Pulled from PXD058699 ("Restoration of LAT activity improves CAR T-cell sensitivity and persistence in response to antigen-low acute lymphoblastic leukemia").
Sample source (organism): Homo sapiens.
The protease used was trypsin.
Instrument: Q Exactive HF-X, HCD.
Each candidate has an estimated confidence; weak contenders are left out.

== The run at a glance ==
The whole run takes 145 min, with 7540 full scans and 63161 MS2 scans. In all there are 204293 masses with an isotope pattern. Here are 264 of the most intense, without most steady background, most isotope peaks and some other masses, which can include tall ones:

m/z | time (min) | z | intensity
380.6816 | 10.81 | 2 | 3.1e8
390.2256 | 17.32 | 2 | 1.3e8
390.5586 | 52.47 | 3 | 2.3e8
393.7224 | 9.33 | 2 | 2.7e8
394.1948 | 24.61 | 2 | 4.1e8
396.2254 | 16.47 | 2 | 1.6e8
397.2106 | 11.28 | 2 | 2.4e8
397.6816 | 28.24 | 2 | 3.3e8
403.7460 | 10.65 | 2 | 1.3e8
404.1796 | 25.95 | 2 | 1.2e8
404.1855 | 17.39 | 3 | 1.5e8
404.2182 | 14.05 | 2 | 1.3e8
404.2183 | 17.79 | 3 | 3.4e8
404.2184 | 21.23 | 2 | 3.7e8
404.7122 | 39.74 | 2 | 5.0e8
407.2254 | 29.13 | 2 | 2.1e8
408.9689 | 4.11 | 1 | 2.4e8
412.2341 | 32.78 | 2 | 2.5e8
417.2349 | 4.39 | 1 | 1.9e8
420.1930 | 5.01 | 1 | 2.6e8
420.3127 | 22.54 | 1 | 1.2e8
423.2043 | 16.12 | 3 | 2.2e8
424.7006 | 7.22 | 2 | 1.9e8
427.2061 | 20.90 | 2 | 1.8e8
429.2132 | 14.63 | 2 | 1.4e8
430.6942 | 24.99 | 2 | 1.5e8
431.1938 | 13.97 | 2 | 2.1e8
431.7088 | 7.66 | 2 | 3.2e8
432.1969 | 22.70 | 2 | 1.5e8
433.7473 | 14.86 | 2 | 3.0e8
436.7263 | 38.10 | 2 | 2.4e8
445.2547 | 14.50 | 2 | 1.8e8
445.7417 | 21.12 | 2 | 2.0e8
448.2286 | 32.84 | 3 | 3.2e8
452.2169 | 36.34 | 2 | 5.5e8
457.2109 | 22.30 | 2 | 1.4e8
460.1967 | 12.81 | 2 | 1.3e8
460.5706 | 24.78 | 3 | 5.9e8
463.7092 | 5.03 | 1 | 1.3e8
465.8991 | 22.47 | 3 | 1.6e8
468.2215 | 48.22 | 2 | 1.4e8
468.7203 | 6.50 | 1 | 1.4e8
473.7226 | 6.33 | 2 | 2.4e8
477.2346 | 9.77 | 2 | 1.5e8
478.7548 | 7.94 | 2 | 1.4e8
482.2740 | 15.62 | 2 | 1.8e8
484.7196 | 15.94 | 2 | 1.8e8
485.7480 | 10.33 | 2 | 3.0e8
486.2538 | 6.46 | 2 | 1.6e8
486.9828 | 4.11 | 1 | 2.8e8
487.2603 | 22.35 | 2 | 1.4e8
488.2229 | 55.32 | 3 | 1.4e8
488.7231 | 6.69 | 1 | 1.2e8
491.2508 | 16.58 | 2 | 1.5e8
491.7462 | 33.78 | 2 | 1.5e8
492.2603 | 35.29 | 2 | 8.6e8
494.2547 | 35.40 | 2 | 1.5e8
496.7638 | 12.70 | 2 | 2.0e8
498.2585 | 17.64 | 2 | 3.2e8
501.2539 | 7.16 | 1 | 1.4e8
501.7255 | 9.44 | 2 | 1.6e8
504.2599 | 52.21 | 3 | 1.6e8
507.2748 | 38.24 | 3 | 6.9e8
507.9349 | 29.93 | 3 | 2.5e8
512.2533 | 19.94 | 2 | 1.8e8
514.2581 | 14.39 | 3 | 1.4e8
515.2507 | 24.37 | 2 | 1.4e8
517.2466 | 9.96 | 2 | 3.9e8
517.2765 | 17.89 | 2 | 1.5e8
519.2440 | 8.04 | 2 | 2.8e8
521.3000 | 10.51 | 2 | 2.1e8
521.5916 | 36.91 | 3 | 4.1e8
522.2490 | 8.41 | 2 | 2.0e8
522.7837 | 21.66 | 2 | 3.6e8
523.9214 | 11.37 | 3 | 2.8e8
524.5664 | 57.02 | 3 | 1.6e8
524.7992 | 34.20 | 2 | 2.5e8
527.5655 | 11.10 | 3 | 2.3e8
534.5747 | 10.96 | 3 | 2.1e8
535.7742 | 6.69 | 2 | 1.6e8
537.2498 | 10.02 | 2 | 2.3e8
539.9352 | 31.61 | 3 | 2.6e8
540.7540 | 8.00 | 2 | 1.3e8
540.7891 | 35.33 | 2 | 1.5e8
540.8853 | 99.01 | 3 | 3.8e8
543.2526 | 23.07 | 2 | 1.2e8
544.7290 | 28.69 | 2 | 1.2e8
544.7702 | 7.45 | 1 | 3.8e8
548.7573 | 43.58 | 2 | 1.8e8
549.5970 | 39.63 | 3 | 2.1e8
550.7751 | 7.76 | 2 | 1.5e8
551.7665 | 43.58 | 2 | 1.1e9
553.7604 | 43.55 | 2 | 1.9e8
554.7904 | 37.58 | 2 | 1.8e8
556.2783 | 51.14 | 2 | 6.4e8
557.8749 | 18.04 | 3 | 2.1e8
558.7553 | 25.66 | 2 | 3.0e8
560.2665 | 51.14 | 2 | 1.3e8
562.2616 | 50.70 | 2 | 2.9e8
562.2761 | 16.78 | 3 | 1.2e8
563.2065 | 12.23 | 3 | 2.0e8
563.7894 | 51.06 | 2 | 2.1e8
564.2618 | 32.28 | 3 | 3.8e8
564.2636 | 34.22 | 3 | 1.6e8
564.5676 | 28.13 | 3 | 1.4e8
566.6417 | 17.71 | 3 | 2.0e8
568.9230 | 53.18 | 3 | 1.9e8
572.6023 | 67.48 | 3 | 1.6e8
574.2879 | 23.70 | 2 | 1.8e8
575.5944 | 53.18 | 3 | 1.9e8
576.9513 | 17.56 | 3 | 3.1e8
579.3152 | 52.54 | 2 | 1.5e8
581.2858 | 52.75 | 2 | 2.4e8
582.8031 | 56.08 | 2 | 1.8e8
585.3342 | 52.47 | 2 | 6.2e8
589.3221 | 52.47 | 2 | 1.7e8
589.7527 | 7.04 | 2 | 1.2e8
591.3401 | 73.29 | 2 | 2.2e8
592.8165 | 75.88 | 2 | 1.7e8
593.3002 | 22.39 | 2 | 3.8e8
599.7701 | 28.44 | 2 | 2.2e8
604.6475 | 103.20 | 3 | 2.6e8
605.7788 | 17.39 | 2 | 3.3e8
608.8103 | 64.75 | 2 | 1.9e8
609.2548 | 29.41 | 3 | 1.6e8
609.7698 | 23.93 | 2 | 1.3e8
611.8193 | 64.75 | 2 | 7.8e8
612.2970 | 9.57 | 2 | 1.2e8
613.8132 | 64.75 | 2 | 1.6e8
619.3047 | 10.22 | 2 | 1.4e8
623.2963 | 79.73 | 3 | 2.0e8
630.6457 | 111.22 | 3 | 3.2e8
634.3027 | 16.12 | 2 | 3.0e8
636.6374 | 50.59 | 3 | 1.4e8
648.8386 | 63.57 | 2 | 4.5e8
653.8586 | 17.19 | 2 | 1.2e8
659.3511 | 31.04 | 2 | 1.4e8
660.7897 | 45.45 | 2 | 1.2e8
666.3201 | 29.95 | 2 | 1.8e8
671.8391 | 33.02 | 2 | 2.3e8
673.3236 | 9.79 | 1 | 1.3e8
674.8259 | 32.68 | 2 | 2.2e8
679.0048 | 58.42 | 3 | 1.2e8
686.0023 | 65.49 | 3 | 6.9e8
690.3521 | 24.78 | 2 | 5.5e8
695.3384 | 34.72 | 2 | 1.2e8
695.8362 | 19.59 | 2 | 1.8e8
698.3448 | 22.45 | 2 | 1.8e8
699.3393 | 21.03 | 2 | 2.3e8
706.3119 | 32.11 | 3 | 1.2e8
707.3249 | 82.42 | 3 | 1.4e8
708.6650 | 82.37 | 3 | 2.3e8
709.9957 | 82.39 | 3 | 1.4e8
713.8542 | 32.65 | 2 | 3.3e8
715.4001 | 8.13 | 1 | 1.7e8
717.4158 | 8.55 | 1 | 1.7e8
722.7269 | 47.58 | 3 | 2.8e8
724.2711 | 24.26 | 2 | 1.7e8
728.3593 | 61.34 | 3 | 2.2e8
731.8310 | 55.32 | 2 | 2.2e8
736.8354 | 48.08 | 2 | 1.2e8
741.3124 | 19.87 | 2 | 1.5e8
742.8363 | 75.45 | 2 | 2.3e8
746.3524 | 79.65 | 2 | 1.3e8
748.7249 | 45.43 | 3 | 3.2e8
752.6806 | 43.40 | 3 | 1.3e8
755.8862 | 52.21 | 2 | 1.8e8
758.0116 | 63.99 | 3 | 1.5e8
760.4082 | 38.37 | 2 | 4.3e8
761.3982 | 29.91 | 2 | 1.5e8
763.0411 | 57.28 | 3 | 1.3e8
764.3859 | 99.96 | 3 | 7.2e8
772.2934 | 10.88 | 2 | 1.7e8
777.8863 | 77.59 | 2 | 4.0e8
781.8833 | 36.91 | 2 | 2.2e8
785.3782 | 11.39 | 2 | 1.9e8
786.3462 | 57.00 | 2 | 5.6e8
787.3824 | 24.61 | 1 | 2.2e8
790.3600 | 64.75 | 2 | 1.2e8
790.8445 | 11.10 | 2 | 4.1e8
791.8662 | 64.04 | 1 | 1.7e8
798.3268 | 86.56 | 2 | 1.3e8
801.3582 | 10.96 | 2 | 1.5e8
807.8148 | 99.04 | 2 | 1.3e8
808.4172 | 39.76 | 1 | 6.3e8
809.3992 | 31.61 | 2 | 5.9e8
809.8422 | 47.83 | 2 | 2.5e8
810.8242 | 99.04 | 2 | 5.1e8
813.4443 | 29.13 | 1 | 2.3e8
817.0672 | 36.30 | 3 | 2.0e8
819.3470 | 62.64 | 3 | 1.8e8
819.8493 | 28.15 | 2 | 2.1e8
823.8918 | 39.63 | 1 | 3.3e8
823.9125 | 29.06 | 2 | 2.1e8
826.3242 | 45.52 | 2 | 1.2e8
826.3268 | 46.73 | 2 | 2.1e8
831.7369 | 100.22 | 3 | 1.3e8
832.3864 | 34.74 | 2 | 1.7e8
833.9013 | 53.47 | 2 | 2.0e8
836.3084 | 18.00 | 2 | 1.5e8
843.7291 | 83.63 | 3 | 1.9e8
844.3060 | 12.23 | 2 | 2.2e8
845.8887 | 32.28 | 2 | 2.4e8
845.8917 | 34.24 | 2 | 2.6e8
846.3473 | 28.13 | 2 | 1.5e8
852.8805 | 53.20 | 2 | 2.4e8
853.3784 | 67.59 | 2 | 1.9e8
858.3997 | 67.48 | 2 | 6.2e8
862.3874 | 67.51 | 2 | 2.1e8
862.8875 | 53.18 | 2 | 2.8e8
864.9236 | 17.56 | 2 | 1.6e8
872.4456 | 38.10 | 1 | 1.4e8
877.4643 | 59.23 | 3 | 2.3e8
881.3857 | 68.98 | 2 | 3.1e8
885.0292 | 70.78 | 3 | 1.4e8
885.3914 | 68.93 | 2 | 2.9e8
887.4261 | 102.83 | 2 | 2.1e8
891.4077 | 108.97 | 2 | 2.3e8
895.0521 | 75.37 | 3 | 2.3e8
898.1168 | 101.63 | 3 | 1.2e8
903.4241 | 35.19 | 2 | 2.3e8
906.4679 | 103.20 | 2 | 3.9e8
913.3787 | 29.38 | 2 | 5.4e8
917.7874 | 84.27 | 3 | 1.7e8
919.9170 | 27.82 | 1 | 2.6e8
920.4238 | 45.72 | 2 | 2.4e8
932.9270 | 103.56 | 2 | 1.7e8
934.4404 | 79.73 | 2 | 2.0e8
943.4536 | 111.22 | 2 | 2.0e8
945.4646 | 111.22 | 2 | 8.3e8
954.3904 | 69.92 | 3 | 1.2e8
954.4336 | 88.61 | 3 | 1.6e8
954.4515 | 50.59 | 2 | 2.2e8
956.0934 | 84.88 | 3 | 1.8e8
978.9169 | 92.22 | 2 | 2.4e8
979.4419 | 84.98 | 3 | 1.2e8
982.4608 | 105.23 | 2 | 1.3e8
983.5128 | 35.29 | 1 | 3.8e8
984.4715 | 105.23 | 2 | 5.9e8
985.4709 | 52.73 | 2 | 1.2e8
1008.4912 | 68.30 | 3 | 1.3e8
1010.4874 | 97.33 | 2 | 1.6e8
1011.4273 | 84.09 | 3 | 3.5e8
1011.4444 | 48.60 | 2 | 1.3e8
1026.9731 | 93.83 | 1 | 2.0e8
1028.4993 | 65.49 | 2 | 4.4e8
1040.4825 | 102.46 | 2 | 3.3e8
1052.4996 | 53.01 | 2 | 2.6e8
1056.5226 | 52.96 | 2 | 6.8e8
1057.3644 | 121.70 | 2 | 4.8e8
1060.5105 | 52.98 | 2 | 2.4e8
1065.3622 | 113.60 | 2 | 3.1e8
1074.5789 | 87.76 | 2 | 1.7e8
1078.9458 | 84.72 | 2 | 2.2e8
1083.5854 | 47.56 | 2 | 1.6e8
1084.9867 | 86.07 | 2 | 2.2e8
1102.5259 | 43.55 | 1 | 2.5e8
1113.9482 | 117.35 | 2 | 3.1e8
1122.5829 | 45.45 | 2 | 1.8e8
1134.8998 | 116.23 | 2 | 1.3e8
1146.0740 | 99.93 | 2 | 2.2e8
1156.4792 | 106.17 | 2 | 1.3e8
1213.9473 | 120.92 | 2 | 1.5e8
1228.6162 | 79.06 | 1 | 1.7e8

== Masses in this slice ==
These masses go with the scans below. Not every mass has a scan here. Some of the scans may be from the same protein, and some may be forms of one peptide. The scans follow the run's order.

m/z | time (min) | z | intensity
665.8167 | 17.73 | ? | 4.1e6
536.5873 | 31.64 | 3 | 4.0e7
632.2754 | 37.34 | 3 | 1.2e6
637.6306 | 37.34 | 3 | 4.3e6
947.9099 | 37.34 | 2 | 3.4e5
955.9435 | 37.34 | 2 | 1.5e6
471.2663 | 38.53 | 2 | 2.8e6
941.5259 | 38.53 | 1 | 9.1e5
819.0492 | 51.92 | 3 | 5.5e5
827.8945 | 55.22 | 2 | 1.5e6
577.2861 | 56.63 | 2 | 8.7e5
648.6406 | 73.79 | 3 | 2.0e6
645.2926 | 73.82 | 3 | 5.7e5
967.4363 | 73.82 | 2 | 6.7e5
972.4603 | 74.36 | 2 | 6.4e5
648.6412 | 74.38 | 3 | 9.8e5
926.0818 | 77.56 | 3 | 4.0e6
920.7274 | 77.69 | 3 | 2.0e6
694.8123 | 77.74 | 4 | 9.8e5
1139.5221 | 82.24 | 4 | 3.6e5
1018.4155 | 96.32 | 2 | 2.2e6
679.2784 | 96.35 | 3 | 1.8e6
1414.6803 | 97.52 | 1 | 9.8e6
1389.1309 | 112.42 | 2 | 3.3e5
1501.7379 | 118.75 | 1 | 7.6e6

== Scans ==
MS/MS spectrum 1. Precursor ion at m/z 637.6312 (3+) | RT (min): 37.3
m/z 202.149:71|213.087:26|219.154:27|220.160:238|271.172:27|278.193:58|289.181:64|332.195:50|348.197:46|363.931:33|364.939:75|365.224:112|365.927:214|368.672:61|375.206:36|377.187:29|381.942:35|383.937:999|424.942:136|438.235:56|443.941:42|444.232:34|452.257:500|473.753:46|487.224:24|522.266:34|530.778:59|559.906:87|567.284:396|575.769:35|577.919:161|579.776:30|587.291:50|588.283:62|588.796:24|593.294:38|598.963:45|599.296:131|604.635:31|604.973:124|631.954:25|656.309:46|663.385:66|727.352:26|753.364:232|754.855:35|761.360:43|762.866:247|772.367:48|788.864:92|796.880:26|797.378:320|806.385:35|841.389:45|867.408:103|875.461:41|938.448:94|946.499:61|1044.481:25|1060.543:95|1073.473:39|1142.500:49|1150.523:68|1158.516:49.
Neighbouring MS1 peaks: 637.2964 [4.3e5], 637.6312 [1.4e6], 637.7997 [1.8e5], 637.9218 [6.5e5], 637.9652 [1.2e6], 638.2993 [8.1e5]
Candidates:
1) SK[+4.0251]S[+79.9663]PR[+6.0201]DPDANWDSPSR[+6.0201] (prob. 0.98)
Protein: AF4/FMR2 family member 4 (AFF4, Q9UHB7)
Matched peaks:
b2-18	202.149
int DP	213.087
b2	220.160
b3-98	289.181
b6-98^2	332.195
y3-17	348.197
y3	365.224
y6-17^2	368.672
int PR[+6.0201]D	375.206
y6^2	377.187
b8-98^2	438.235
y4	452.257
b9-98^2	473.753
b8^2	487.224
b10-98^2	530.778
y5	567.284
y10^2	575.769
int PR[+6.0201]DPD	587.291
prec-98^3	604.973
prec-17^3	631.954
b6-98	663.385
y6	753.364
b6	761.360
y13^2	762.866
y14-98^2	797.378
b7-17	841.389
y7	867.408
b8-98	875.461
y8	938.448
b9-98	946.499
b9	1044.481
b10-98	1060.543
y10	1150.523
b10	1158.516

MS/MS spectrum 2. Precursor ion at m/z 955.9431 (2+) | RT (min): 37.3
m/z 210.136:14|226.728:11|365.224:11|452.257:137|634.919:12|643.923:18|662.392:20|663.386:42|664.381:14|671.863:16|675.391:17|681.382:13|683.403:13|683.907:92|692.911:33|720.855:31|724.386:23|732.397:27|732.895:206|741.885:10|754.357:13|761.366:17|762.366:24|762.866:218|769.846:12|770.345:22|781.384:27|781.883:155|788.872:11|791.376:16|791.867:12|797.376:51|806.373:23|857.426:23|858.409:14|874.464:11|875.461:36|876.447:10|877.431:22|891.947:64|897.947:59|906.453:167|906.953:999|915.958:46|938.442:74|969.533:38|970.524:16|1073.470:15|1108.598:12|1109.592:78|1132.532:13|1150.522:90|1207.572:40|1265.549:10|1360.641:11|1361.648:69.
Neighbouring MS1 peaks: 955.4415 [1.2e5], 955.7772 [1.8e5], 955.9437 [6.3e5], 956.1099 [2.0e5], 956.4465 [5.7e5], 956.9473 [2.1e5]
Same neutral mass as scan 1, in a different charge state and at about the same time. Recurring here: scan 1's b6, y3, y4, y8, y10 and y13^2.
Candidates:
1) SK[+4.0251]S[+79.9663]PR[+6.0201]DPDANWDSPSR[+6.0201] (prob. 0.95)
Protein: AF4/FMR2 family member 4 (AFF4, Q9UHB7)
Matched peaks:
y3	365.224
y4	452.257
b6-98	663.386
y13-17^2	754.357
b6	761.366
y13^2	762.866
y14-98^2	797.376
b7	858.409
b8-98	875.461
prec-98^2	906.953
y8	938.442
y10	1150.522
y11	1265.549
b12-98	1361.648

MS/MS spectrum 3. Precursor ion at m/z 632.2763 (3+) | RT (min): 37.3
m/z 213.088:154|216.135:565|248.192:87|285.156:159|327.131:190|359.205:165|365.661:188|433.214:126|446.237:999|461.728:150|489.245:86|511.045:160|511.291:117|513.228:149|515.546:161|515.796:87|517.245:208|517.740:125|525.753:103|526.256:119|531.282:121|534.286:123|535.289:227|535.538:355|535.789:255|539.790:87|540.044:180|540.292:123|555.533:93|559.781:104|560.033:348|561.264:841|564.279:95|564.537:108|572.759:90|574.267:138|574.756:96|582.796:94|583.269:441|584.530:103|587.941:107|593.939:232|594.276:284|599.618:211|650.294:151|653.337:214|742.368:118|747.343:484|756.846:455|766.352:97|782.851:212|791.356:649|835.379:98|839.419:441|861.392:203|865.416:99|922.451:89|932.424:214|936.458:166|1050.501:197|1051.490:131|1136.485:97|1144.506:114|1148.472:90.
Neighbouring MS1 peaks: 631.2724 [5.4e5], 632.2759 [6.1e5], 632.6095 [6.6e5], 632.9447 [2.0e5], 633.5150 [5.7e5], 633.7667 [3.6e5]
Candidates:
1) SKS[+79.9663]PRDPDANWDSPSR (prob. 0.99)
Protein: AF4/FMR2 family member 4 (AFF4, Q9UHB7)
Matched peaks:
int DP	213.088
b2	216.135
b3-98	285.156
y3	359.205
y6-17^2	365.661
b8-98^2	433.214
y4	446.237
b10-98^2	525.753
b10-98^2 isotope	526.256
y5	561.264
y10^2	572.759
prec-98^3	599.618
b6-98	653.337
y6	747.343
y13^2	756.846
y14-98^2	791.356
y7	861.392
b8-98	865.416
y8	932.424
b9-98	936.458
b10-98	1050.501
y10	1144.506
b10	1148.472

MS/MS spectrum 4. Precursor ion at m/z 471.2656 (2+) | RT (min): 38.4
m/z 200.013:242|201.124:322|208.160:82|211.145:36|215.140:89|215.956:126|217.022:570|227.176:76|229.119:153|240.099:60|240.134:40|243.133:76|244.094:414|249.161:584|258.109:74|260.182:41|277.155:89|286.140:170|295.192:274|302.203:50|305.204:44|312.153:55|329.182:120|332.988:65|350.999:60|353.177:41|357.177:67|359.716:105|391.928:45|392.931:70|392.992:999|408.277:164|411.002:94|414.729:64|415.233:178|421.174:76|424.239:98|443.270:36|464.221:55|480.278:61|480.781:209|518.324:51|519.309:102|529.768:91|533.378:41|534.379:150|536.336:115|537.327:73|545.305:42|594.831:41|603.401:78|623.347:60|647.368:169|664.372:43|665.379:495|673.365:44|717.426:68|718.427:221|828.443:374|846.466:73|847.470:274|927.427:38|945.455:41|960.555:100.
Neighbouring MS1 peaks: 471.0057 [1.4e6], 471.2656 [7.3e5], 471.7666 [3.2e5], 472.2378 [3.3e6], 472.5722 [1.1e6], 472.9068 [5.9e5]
Candidates:
1) LYEQLSGK[+4.0251] (prob. 0.99)
Protein: Phosphatidylethanolamine-binding protein 1 (PEBP1, P30086)
Matched peaks:
y2	208.160
a2	249.161
b2	277.155
y3	295.192
int QLS	329.182
y4	408.277
y7^2	414.729
int YEQ	421.174
y5-18	518.324
y5-17	519.309
y5	536.336
y6-18	647.368
y6	665.379
y7	828.443

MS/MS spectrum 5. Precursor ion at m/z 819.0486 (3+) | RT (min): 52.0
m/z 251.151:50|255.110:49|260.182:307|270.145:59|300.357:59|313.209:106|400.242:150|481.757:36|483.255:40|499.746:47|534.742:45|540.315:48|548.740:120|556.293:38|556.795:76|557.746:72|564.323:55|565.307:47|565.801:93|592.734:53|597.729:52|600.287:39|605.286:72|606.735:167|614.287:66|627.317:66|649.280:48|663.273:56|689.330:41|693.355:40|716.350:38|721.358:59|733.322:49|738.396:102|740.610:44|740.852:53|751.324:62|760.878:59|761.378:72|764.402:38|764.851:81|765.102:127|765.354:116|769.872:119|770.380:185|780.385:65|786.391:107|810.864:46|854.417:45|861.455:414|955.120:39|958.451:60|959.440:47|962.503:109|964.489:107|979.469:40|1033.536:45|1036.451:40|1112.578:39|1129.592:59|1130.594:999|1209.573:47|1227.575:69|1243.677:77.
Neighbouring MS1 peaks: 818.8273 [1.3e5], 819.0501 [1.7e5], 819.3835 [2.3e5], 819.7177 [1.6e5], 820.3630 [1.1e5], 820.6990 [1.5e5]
Candidates:
1) R[+6.0201]PAS[+79.9663]PSS[+79.9663]PEHLPATPAESPAQR[+6.0201] (prob. 0.75)
2) R[+6.0201]PAS[+79.9663]PS[+79.9663]SPEHLPATPAESPAQR[+6.0201] (prob. 0.20)
The doubt is over which residue is modified.
Protein: Sin3 histone deacetylase corepressor complex component SDS3 (SUDS3, Q9H7L9)
Matched peaks (best match):
int HL	251.151
b2	260.182
int PAT	270.145
b3-18	313.209
b4-98	400.242
y9^2	481.757
y11-18^2	556.795
b10-98^2	557.746
y5	564.323
y11^2	565.801
b10-18^2	597.729
b10^2	606.735
b11-98^2	614.287
b11^2	663.273
y6	693.355
b7-98	751.324
y7	764.402
prec-98^3	786.391
y8	861.455
y9	962.503
y18^2	979.469
y10	1033.536
y11-18	1112.578
y11	1130.594
b11-98	1227.575
y12	1243.677

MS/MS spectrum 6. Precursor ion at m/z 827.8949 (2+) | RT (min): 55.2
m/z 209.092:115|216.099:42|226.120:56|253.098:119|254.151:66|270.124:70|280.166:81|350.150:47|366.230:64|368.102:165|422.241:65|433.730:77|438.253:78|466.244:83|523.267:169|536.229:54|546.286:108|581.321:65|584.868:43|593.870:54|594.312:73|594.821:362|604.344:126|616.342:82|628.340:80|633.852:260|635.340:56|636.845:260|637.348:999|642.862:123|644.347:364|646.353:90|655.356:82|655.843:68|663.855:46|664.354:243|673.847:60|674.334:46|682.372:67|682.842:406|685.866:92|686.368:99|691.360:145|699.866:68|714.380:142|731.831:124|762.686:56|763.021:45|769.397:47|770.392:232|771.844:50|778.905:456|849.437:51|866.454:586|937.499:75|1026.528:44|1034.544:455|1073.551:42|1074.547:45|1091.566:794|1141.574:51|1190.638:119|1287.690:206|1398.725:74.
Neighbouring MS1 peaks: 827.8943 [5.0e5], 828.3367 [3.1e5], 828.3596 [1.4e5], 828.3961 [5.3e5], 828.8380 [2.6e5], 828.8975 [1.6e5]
Candidates:
1) WT[+79.9663]PVGPAPSTSQSQK[+4.0251] (prob. 0.99)
Protein: AF4/FMR2 family member 4 (AFF4, Q9UHB7)
Matched peaks:
int SQ	216.099
int GPA	226.120
int PVG	254.151
b2-98	270.124
y3	366.230
b2	368.102
int PVGPA	422.241
y8^2	433.730
b4-98	466.244
b5-98	523.267
y11^2	546.286
y5	581.321
y13-18^2	635.340
y13^2	644.347
y6-18	664.354
y6	682.372
y14-98^2	685.866
y14-98^2 isotope	686.368
b7-98	691.360
y7	769.397
prec-98^2	778.905
y8-17	849.437
y8	866.454
y9	937.499
y10	1034.544
y11-18	1073.551
y11-17	1074.547
y11	1091.566
y12	1190.638
y13	1287.690

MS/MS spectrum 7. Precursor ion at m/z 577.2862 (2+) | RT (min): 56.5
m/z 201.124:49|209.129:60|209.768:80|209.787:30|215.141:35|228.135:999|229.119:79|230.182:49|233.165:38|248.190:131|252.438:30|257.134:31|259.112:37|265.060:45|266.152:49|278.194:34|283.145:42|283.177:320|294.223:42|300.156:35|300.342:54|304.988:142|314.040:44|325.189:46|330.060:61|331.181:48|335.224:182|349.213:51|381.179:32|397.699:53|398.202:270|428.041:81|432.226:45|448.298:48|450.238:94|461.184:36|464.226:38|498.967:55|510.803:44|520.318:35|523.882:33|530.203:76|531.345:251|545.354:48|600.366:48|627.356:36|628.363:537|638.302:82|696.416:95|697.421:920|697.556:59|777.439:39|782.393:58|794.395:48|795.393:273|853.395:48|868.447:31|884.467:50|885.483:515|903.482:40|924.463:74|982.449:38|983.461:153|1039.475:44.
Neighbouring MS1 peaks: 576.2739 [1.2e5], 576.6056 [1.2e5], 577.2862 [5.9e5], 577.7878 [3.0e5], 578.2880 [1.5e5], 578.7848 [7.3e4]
Candidates:
1) AVGMPS[+79.9663]PVSPK[+4.0251] (prob. 0.99)
Protein: AF4/FMR2 family member 4 (AFF4, Q9UHB7)
Matched peaks:
b3	228.135
y2-18	230.182
y2	248.190
int PS[+79.9663]	265.060
y3	335.224
y7-98^2	349.213
y7^2	398.202
int PS[+79.9663]PV	461.184
y5	531.345
y6-98	600.366
y7-98	697.421
y7	795.393
y9-98	885.483
y9	983.461

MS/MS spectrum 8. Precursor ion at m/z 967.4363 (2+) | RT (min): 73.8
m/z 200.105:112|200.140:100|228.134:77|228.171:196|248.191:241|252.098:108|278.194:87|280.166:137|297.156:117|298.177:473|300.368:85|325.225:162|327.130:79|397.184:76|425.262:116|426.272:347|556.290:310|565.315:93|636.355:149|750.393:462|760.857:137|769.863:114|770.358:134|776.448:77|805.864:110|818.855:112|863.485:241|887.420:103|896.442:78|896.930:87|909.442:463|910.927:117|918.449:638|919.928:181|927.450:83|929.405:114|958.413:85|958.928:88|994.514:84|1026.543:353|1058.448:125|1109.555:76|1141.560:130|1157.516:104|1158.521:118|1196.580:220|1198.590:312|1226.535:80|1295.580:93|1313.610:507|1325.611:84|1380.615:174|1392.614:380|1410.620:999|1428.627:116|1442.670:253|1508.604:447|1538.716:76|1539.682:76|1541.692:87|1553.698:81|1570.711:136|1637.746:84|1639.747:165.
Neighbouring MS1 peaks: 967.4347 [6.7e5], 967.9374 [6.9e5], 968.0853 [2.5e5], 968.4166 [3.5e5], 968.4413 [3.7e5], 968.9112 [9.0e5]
Candidates:
1) TPVKPSS[+79.9663]VEEEDSFFR (prob. 0.80)
2) TPVKPS[+79.9663]SVEEEDSFFR (prob. 0.10)
The doubt is over which residue is modified.
Protein: AF4/FMR2 family member 4 (AFF4, Q9UHB7)
Matched peaks (best match):
b3-18	280.166
b3	298.177
int PVK	325.225
b4	426.272
y4	556.290
y13-98^2	769.863
y13-98^2 isotope	770.358
y13^2	818.855
prec-98^2	918.449
y7	929.405
prec-17^2	958.928
y8	1058.448
y9	1157.516
y9 isotope	1158.521
y10-98	1226.535
y12-98	1410.620
y12	1508.604
y13-98	1538.716

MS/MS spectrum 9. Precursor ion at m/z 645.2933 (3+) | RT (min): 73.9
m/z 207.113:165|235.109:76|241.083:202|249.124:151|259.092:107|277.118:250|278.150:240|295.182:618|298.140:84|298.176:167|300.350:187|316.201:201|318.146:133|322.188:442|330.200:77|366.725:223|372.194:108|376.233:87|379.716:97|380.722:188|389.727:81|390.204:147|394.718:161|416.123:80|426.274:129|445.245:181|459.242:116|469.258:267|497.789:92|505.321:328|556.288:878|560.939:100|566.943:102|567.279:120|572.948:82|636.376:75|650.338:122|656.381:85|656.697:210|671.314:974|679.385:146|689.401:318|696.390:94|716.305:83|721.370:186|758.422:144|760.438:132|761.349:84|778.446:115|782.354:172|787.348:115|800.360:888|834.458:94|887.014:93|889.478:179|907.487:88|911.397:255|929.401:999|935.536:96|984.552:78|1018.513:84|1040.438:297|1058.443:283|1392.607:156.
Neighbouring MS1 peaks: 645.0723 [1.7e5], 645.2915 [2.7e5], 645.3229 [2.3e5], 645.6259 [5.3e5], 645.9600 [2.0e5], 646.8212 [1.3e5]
Candidates:
1) TPVKPS[+79.9663]SVEEEDSFFR (prob. 0.45)
2) TPVKPSS[+79.9663]VEEEDSFFR (prob. 0.40)
3) T[+79.9663]PVKPSSVEEEDSFFR (prob. 0.15)
The doubt is over which residue is modified.
Protein: AF4/FMR2 family member 4 (AFF4, Q9UHB7)
Matched peaks (best match):
int SF-28	207.113
int SF	235.109
int EE-18	241.083
int EE	259.092
b3	298.176
y2	322.188
b8-98^2	389.727
b4	426.274
y3	469.258
y4	556.288
y5	671.314
b7-98	679.385
b8-98	778.446
y6-18	782.354
y6	800.360
b9-98	907.487
y7-18	911.397
y7	929.401
y8-18	1040.438
y8	1058.443

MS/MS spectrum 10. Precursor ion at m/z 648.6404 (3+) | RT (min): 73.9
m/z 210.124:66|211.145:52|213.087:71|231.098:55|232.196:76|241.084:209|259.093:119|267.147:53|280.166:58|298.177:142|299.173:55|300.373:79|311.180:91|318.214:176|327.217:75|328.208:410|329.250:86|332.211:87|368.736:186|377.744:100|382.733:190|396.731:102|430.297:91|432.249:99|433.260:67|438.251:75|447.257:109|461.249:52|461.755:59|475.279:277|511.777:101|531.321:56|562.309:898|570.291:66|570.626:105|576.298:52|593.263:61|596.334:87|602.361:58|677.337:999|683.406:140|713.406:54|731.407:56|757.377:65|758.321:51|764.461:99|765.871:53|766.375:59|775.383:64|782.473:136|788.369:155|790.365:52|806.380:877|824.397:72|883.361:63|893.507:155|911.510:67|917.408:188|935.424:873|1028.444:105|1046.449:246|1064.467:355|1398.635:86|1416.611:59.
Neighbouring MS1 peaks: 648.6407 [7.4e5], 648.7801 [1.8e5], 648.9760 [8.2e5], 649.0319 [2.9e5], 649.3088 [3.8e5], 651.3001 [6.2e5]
Candidates:
1) TPVK[+4.0251]PS[+79.9663]SVEEEDSFFR[+6.0201] (prob. 0.60)
2) TPVK[+4.0251]PSS[+79.9663]VEEEDSFFR[+6.0201] (prob. 0.25)
3) T[+79.9663]PVK[+4.0251]PSSVEEEDSFFR[+6.0201] (prob. 0.10)
The doubt is over which residue is modified.
Protein: AF4/FMR2 family member 4 (AFF4, Q9UHB7)
Matched peaks (best match):
int EE-28	231.098
int VK[+4.0251]	232.196
int EE-18	241.084
int EE	259.093
b3-18	280.166
b3	298.177
y2-17	311.180
y2	328.208
int PVK[+4.0251]	329.250
b4	430.297
y3	475.279
y4	562.309
y5	677.337
b7-98	683.406
b8-98	782.473
y6-18	788.369
y6	806.380
b9-98	911.510
y7-18	917.408
y7	935.424
y8-18	1046.449
y8	1064.467

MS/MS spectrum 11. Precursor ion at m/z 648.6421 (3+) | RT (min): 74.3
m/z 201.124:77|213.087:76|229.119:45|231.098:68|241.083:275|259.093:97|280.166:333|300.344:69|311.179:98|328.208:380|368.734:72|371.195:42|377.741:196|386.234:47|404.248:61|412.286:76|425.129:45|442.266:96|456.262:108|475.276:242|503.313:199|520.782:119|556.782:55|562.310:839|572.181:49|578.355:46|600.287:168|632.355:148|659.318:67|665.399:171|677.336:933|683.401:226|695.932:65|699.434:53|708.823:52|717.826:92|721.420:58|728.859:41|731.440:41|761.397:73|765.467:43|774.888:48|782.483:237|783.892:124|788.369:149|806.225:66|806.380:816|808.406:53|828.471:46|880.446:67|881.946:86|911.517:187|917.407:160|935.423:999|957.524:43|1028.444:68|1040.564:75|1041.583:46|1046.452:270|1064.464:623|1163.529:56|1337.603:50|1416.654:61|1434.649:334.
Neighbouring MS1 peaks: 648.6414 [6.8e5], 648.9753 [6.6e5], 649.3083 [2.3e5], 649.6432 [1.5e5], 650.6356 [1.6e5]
Candidates:
1) T[+79.9663]PVK[+4.0251]PSSVEEEDSFFR[+6.0201] (prob. 0.99)
Protein: AF4/FMR2 family member 4 (AFF4, Q9UHB7)
Matched peaks:
int VE-28	201.124
int VE	229.119
int EE-28	231.098
int EE-18	241.083
int EE	259.093
b3-98	280.166
y2-17	311.179
y2	328.208
int PSSV	371.195
int K[+4.0251]PSS	404.248
b4-98	412.286
b9-98^2	456.262
y3	475.276
b10-98^2	520.782
y4	562.310
y5-18	659.318
y5	677.336
b7-98	683.401
y12-18^2	708.823
y12^2	717.826
y13-18^2	774.888
y13^2	783.892
y6-18	788.369
y6	806.380
b8	880.446
y15^2	881.946
b9-98	911.517
y7-18	917.407
y7	935.423
b10-98	1040.564
y8-18	1046.452
y8	1064.464
y9	1163.529
y11	1337.603
y12-18	1416.654
y12	1434.649

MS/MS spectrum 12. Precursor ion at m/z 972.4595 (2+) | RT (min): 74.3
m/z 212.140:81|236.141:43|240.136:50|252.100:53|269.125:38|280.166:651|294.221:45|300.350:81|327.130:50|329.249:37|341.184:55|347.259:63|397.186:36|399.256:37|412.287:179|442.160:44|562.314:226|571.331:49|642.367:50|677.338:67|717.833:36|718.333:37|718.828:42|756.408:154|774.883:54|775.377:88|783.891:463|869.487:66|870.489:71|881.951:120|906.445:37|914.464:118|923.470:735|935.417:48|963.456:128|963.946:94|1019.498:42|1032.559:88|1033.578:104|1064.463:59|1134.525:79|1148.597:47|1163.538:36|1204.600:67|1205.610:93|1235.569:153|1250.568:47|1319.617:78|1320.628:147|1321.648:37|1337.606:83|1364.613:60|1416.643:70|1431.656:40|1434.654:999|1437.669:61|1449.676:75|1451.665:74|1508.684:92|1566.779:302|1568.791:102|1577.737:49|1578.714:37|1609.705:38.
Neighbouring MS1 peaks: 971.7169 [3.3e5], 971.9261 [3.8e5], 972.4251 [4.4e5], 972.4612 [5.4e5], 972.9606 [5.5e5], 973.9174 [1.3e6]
Same neutral mass as scan 11, in a different charge state and at about the same time. Shared peaks include that scan's y7, y8, y9, y11, y12, y12^2, y13^2 and y15^2.
Candidates:
1) T[+79.9663]PVK[+4.0251]PSSVEEEDSFFR[+6.0201] (prob. 0.99)
Protein: AF4/FMR2 family member 4 (AFF4, Q9UHB7)
Matched peaks:
b3-98	280.166
int PVK[+4.0251]	329.249
b4-98	412.287
y4	562.314
y5	677.338
y12^2	717.833
y12^2 isotope	718.333
y13-18^2	774.883
y13-17^2	775.377
y13^2	783.891
y15^2	881.951
prec-98^2	923.470
y7	935.417
prec-18^2	963.456
prec-17^2	963.946
y8	1064.463
y9	1163.538
y10	1250.568
y11	1337.606
b12-18	1364.613
y12-18	1416.643
y12	1434.654
y13	1566.779

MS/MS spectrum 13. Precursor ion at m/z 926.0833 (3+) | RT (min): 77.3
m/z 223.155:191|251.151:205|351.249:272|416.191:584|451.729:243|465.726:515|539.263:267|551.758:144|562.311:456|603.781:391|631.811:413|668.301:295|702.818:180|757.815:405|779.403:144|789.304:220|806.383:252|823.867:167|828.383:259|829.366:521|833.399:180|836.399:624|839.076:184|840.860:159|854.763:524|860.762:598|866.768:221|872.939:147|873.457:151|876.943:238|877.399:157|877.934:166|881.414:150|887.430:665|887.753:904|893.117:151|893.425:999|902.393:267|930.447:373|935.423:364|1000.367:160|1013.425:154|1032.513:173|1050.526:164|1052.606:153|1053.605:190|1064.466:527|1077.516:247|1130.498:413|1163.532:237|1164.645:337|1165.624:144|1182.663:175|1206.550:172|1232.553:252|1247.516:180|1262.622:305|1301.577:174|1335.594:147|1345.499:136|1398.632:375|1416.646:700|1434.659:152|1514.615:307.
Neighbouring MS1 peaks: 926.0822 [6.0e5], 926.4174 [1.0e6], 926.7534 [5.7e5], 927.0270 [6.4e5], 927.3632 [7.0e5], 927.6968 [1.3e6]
Candidates:
1) YPESNR[+6.0201]T[+79.9663]PVK[+4.0251]PSS[+79.9663]VEEEDSFFR[+6.0201] (prob. 0.45)
2) YPES[+79.9663]NR[+6.0201]TPVK[+4.0251]PSS[+79.9663]VEEEDSFFR[+6.0201] (prob. 0.35)
The doubt is over which residue is modified.
Protein: AF4/FMR2 family member 4 (AFF4, Q9UHB7)
Matched peaks (best match):
y4	562.311
b10^2	631.811
y12^2	757.815
y6	806.383
y13^2	823.867
b7-98	836.399
y15-98^2	872.939
prec-98^3	893.425
y7	935.423
b8-18	1013.425
b9-98	1032.513
y8	1064.466
b9	1130.498
y9	1163.532
b10-98	1164.645
y10-98	1232.553
b10	1262.622
y12-98	1416.646
y12	1514.615

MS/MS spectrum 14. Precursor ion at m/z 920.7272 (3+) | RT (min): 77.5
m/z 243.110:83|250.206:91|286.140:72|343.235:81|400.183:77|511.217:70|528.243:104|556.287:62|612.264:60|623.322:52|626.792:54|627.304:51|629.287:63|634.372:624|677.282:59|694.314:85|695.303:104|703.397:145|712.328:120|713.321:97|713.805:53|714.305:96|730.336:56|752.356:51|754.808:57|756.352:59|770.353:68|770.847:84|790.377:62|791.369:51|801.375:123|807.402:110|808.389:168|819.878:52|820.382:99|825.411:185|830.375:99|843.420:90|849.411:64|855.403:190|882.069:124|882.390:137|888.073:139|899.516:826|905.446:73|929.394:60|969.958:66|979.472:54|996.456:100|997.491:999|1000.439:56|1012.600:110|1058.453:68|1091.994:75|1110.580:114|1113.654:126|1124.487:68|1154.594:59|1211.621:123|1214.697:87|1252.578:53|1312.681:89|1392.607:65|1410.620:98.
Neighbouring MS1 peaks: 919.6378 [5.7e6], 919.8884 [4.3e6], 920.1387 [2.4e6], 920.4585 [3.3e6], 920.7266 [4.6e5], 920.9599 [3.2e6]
Candidates:
1) YPESNRT[+79.9663]PVKPSS[+79.9663]VEEEDSFFR (prob. 0.30)
2) YPESNRT[+79.9663]PVKPS[+79.9663]SVEEEDSFFR (prob. 0.30)
3) YPES[+79.9663]NRTPVKPSS[+79.9663]VEEEDSFFR (prob. 0.15)
4) YPES[+79.9663]NRTPVKPS[+79.9663]SVEEEDSFFR (prob. 0.15)
The doubt is over which residue is modified.
Protein: AF4/FMR2 family member 4 (AFF4, Q9UHB7)
Matched peaks (best match):
b2-18	243.110
y4	556.287
b10^2	626.792
y12^2	754.808
b7-98	830.375
prec-98^3	888.073
y7	929.394
b17-98^2	996.456
y8	1058.453
b9	1124.487
b10-98	1154.594
b10	1252.578
y12-98	1410.620

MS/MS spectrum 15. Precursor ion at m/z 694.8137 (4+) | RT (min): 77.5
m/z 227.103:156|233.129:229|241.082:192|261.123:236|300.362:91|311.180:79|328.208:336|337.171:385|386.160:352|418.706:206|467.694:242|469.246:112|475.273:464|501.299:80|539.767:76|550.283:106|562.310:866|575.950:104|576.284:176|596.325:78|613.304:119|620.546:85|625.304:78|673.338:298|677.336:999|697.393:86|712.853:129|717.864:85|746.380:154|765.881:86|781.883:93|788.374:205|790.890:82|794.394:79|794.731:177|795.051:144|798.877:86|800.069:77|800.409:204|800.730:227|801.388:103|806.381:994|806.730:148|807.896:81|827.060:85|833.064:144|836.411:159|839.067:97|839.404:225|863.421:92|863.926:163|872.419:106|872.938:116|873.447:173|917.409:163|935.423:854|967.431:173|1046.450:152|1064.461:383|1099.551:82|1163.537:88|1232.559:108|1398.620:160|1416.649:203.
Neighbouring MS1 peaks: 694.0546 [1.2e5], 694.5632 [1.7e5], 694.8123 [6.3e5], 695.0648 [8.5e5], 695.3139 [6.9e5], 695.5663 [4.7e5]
Candidates:
1) YPES[+79.9663]NR[+6.0201]TPVK[+4.0251]PS[+79.9663]SVEEEDSFFR[+6.0201] (prob. 0.30)
2) YPES[+79.9663]NR[+6.0201]TPVK[+4.0251]PSS[+79.9663]VEEEDSFFR[+6.0201] (prob. 0.25)
3) YPESNR[+6.0201]T[+79.9663]PVK[+4.0251]PS[+79.9663]SVEEEDSFFR[+6.0201] (prob. 0.20)
4) YPESNR[+6.0201]T[+79.9663]PVK[+4.0251]PSS[+79.9663]VEEEDSFFR[+6.0201] (prob. 0.20)
The doubt is over which residue is modified.
Protein: AF4/FMR2 family member 4 (AFF4, Q9UHB7)
Matched peaks (best match):
int PE	227.103
a2	233.129
b2	261.123
y2-17	311.180
y2	328.208
b7-98^2	418.706
b7^2	467.694
y3	475.273
y4	562.310
y5	677.336
y6-18	788.374
y6	806.381
b14-98^2	807.896
b7-98	836.411
b15-98^2	872.419
y15-98^2	872.938
y15-98^2 isotope	873.447
y7-18	917.409
y7	935.423
y8-18	1046.450
y8	1064.461
y9	1163.537
y10-18	1232.559
y12-98	1416.649

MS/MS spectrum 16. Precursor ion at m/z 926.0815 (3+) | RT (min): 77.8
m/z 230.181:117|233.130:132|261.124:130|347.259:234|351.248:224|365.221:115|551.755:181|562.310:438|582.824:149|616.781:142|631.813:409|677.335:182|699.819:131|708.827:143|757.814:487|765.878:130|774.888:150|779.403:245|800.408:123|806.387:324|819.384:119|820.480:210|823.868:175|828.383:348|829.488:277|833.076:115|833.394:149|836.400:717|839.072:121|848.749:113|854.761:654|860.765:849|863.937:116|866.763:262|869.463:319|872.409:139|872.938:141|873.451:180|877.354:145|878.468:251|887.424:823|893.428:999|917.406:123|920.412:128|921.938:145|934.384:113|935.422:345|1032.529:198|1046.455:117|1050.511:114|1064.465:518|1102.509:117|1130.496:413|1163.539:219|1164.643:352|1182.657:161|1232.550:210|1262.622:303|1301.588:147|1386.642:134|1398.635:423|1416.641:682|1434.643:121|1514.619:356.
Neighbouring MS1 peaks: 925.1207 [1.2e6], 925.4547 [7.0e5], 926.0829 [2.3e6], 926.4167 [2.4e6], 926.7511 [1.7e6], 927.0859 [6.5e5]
Compared with scan 11, the neutral mass is about 832.32 Da heavier. Shared peaks include that scan's y4, y5, y6, y7, y8 and y9.
Candidates:
1) YPES[+79.9663]NR[+6.0201]TPVK[+4.0251]PSS[+79.9663]VEEEDSFFR[+6.0201] (prob. 0.50)
2) YPESNR[+6.0201]T[+79.9663]PVK[+4.0251]PSS[+79.9663]VEEEDSFFR[+6.0201] (prob. 0.45)
The doubt is over which residue is modified.
Protein: AF4/FMR2 family member 4 (AFF4, Q9UHB7)
Matched peaks (best match):
int K[+4.0251]P	230.181
a2	233.130
b2	261.124
y4	562.310
b10-98^2	582.824
y10-98^2	616.781
b10^2	631.813
y5	677.335
y12-98^2	708.827
y12^2	757.814
y13-98^2	774.888
y6	806.387
y13^2	823.868
b7-98	836.400
y15-98^2	872.938
prec-98^3	893.428
y7-18	917.406
prec-17^3	920.412
y15^2	921.938
b7	934.384
y7	935.422
b9-98	1032.529
y8-18	1046.455
y8	1064.465
b19-98^2	1102.509
b9	1130.496
y9	1163.539
b10-98	1164.643
y10-98	1232.550
b10	1262.622
y12-98	1416.641
y12	1514.619

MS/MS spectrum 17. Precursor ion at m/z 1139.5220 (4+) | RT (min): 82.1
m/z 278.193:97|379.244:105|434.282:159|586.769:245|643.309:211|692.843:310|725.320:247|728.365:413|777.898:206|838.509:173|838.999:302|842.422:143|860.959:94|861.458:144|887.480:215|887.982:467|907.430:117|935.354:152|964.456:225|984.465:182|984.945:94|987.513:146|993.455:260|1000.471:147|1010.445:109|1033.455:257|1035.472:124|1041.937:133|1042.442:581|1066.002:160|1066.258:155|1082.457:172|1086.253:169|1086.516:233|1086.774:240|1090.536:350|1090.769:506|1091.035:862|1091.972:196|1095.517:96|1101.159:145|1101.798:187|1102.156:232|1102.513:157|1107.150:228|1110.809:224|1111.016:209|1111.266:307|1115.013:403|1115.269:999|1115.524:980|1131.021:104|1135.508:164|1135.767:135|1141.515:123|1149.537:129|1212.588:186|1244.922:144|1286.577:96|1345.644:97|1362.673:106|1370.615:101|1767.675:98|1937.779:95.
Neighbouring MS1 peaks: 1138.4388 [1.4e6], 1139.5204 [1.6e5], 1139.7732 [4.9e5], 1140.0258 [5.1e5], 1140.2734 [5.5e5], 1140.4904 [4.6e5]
Candidates:
1) VPNDGQNPGPEEEK[+4.0251]LDES[+79.9663]MER[+6.0201]PES[+79.9663]PK[+4.0251]EFLDLDNHNAATK[+4.0251] (prob. 0.60)
Protein: Chromatin remodeling regulator CECR2 (CECR2, Q9BXF3), if the peptide is right
Matched peaks:
b7	725.320
y15^2	860.959
y15^2 isotope	861.458
y9	987.513
y17-17^2	1000.471
prec-98^4	1115.013
prec-98^4 isotope	1115.269
prec-98^4 2nd isotope	1115.524

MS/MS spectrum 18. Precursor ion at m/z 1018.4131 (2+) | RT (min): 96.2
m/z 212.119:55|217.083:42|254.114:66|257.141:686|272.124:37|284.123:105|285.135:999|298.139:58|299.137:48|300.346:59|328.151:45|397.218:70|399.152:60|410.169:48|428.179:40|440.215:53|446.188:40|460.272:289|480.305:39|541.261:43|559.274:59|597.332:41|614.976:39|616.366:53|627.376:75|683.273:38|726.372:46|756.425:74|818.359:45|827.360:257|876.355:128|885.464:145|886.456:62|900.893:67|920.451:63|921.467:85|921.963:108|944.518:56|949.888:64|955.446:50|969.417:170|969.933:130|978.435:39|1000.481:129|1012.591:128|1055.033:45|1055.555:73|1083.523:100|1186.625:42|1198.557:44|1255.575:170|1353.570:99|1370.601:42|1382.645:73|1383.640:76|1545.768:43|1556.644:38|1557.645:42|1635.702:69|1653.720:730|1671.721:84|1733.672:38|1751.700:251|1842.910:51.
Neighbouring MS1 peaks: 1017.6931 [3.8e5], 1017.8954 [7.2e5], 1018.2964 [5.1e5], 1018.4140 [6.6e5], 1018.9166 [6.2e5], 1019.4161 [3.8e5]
Candidates:
1) HFPGEDGDT[+79.9663]DEEFWIR[+6.0201] (prob. 0.99)
Protein: Chromatin remodeling regulator CECR2 (CECR2, Q9BXF3)
Matched peaks:
a2	257.141
b2	285.135
int PGED	399.152
y3	480.305
y4	627.376
b6	683.273
y5	756.425
y14-98^2	827.360
y14^2	876.355
y6	885.464
y15-98^2	900.893
y15^2	949.888
prec-98^2	969.417
y7	1000.481
y8-98	1083.523
y9-98	1198.557
y10-98	1255.575
y10	1353.570
y11-98	1370.601
y13-98	1556.644
y13-98 isotope	1557.645
y14-98	1653.720
y14-18	1733.672
y14	1751.700

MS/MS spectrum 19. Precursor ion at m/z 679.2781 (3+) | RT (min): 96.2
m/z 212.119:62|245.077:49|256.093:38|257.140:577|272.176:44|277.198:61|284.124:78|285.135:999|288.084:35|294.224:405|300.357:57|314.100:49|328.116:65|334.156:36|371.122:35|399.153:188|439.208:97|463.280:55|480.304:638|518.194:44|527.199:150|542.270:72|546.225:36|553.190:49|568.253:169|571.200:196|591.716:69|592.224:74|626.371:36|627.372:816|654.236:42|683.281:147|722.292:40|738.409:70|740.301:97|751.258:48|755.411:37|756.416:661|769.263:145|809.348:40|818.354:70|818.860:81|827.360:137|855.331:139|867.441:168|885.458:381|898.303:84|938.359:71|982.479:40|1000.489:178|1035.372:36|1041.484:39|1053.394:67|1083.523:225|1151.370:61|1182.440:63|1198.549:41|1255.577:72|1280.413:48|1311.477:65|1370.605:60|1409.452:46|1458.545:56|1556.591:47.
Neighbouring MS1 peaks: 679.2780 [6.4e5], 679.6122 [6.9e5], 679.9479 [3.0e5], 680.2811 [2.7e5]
Same neutral mass as scan 18, at another charge and at about the same time. Recurring here: scan 18's b2, b6, y3, y4, y5, y6 and y7.
Candidates:
1) HFPGEDGDT[+79.9663]DEEFWIR[+6.0201] (prob. 0.99)
Protein: Chromatin remodeling regulator CECR2 (CECR2, Q9BXF3)
Matched peaks:
int ED	245.077
a2	257.140
y2-17	277.198
int PGE	284.124
b2	285.135
int DGD	288.084
y2	294.224
int FW	334.156
int PGED	399.153
b4	439.208
y3-17	463.280
y3	480.304
b10-98^2	527.199
y8-98^2	542.270
b5	568.253
int PGEDGD	571.200
b11-98^2	591.716
y4	627.372
b6	683.281
b7-18	722.292
y5-18	738.409
b7	740.301
y5	756.416
y14-98^2	827.360
b8	855.331
y6-18	867.441
y6	885.458
b9-98	938.359
y7-18	982.479
y7	1000.489
b10-98	1053.394
y8-98	1083.523
b10	1151.370
b11-98	1182.440
y9-98	1198.549
y10-98	1255.577
b11	1280.413
b12-98	1311.477
y11-98	1370.605
b12	1409.452
b13-98	1458.545

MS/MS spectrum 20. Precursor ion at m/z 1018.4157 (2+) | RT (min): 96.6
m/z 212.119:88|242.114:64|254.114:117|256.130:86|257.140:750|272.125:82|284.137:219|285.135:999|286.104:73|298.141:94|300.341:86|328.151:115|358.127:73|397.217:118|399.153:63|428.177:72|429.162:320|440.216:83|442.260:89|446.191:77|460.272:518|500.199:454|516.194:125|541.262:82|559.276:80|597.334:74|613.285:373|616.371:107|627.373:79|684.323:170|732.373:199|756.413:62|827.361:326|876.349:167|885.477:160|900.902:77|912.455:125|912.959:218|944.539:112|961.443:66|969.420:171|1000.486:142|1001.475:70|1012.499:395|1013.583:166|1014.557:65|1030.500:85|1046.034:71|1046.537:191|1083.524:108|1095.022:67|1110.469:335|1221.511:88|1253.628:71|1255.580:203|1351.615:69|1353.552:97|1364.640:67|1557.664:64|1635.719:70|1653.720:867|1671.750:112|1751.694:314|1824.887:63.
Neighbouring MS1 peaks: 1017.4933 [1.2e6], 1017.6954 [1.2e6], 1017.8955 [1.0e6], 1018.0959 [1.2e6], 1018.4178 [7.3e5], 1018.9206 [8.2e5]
The same neutral mass as scan 19, in a different charge state and at about the same time. Shared peaks include that scan's b2, y4, y5 and y7.
Candidates:
1) HFPGEDGDT[+79.9663]DEEFWIR[+6.0201] (prob. 0.90)
Protein: Chromatin remodeling regulator CECR2 (CECR2, Q9BXF3)
Matched peaks:
a2	257.140
b2	285.135
int PGED	399.153
y4	627.373
y5	756.413
y14-98^2	827.361
y14^2	876.349
y15-98^2	900.902
prec-98^2	969.420
y7	1000.486
y8-98	1083.524
y10-98	1255.580
y10	1353.552
y14-98	1653.720
y14	1751.694

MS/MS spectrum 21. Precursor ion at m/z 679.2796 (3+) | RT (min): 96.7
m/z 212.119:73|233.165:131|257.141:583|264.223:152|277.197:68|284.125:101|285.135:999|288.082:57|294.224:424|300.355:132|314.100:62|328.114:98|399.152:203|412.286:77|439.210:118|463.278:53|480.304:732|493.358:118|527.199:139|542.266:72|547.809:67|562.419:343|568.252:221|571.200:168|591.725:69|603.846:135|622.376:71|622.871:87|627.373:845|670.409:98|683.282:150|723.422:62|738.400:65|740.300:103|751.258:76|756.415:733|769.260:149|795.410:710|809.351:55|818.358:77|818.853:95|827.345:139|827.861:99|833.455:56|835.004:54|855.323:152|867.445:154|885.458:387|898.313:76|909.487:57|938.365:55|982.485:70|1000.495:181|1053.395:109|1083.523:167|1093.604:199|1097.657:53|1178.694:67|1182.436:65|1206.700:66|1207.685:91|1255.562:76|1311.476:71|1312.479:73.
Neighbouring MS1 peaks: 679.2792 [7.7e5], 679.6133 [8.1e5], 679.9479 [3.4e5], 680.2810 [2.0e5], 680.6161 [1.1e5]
The same neutral mass as scan 20, in a different charge state and at about the same time. Recurring here: scan 20's b2, y4 and y5.
Candidates:
1) HFPGEDGDT[+79.9663]DEEFWIR[+6.0201] (prob. 0.99)
Protein: Chromatin remodeling regulator CECR2 (CECR2, Q9BXF3)
Matched peaks:
a2	257.141
y2-17	277.197
int PGE	284.125
b2	285.135
int DGD	288.082
y2	294.224
int PGED	399.152
b4	439.210
y3-17	463.278
y3	480.304
b10-98^2	527.199
y8-98^2	542.266
b5	568.252
int PGEDGD	571.200
b11-98^2	591.725
y4	627.373
b6	683.282
y5-18	738.400
b7	740.300
y5	756.415
b8	855.323
y6-18	867.445
y6	885.458
b9-98	938.365
b10-98	1053.395
y8-98	1083.523
b11-98	1182.436
y10-98	1255.562
b12-98	1311.476
b12-98 isotope	1312.479

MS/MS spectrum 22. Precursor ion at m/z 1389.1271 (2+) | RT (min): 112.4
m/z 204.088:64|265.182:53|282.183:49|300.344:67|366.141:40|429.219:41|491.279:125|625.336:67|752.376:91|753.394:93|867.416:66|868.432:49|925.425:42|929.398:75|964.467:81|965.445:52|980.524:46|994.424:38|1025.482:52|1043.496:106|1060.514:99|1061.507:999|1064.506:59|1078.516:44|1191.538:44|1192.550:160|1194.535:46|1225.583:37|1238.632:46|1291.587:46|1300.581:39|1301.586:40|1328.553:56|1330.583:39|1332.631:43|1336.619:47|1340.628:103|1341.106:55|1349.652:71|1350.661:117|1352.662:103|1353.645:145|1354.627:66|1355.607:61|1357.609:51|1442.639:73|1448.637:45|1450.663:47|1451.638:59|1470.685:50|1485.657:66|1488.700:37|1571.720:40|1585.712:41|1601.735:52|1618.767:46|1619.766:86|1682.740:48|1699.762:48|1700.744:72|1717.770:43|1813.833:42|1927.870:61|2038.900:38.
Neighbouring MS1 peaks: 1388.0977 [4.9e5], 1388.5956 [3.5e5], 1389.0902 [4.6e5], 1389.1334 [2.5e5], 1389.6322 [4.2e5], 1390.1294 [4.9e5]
Candidates:
1) TLMT[+79.9663]PVQNLEQSYMPPDSSSPENK[+4.0251] (prob. 0.80)
2) T[+79.9663]LMTPVQNLEQSYMPPDSSSPENK[+4.0251] (prob. 0.20)
The doubt is over which residue is modified.
Protein: Interleukin-1 receptor-associated kinase 4 (IRAK4, Q9NWZ3)
Matched peaks (best match):
y2	265.182
b4-98	429.219
y4	491.279
b6-98	625.336
y7	752.376
b7-98	753.394
y8	867.416
y9	964.467
b9-98	980.524
y10-18	1043.496
b9-18	1060.514
y10	1061.507
b9	1078.516
y11	1192.550
y12	1355.607
y13	1442.639
b13	1585.712
b14-98	1618.767
b14-98 isotope	1619.766
y15-17	1682.740
y15	1699.762
b15	1813.833
b17-98	1927.870

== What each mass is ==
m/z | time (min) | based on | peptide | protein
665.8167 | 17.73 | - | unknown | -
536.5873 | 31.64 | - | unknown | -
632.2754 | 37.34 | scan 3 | SKS[+79.9663]PRDPDANWDSPSR | AFF4
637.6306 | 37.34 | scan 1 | SK[+4.0251]S[+79.9663]PR[+6.0201]DPDANWDSPSR[+6.0201] | AFF4
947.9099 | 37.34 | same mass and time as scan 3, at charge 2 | SKS[+79.9663]PRDPDANWDSPSR | AFF4
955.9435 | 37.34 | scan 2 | SK[+4.0251]S[+79.9663]PR[+6.0201]DPDANWDSPSR[+6.0201] | AFF4
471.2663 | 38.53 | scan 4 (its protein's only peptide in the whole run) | LYEQLSGK[+4.0251] | PEBP1 (rests on one peptide)
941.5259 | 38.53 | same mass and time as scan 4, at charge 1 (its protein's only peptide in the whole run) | LYEQLSGK[+4.0251] | PEBP1 (rests on one peptide)
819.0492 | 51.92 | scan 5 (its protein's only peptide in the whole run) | R[+6.0201]PAS[+79.9663]PSS[+79.9663]PEHLPATPAESPAQR[+6.0201] (site uncertain) | SUDS3 (rests on one peptide)
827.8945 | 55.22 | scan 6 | WT[+79.9663]PVGPAPSTSQSQK[+4.0251] | AFF4
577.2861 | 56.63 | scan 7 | AVGMPS[+79.9663]PVSPK[+4.0251] | AFF4
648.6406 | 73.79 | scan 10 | TPVK[+4.0251]PS[+79.9663]SVEEEDSFFR[+6.0201] (site uncertain) | AFF4
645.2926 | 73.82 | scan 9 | TPVKPS[+79.9663]SVEEEDSFFR (site uncertain) | AFF4
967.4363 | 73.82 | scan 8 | TPVKPSS[+79.9663]VEEEDSFFR (site uncertain) | AFF4
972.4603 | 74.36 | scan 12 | T[+79.9663]PVK[+4.0251]PSSVEEEDSFFR[+6.0201] | AFF4
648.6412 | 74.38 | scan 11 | T[+79.9663]PVK[+4.0251]PSSVEEEDSFFR[+6.0201] | AFF4
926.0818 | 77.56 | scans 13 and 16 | YPES[+79.9663]NR[+6.0201]TPVK[+4.0251]PSS[+79.9663]VEEEDSFFR[+6.0201] (site uncertain) | AFF4
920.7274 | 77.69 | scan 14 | YPESNRT[+79.9663]PVKPSS[+79.9663]VEEEDSFFR (site uncertain) | AFF4
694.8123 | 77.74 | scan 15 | YPES[+79.9663]NR[+6.0201]TPVK[+4.0251]PS[+79.9663]SVEEEDSFFR[+6.0201] (site uncertain) | AFF4
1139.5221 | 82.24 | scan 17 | VPNDGQNPGPEEEK[+4.0251]LDES[+79.9663]MER[+6.0201]PES[+79.9663]PK[+4.0251]EFLDLDNHNAATK[+4.0251] (uncertain) | CECR2, if the peptide is right
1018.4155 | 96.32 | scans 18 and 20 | HFPGEDGDT[+79.9663]DEEFWIR[+6.0201] | CECR2
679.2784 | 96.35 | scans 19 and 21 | HFPGEDGDT[+79.9663]DEEFWIR[+6.0201] | CECR2
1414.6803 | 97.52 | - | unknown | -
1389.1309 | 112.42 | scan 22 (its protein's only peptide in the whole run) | TLMT[+79.9663]PVQNLEQSYMPPDSSSPENK[+4.0251] (site uncertain) | IRAK4 (rests on one peptide)
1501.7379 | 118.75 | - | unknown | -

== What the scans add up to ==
- Scans 1, 2, 3, 6, 7, 8, 9, 10, 11, 12, 13, 14, 15 and 16: 5 peptides of AF4/FMR2 family member 4 (AFF4, Q9UHB7). These scans cover residues 108-122, 210-225, 668-689 and 1050-1060 of its 1163 residues.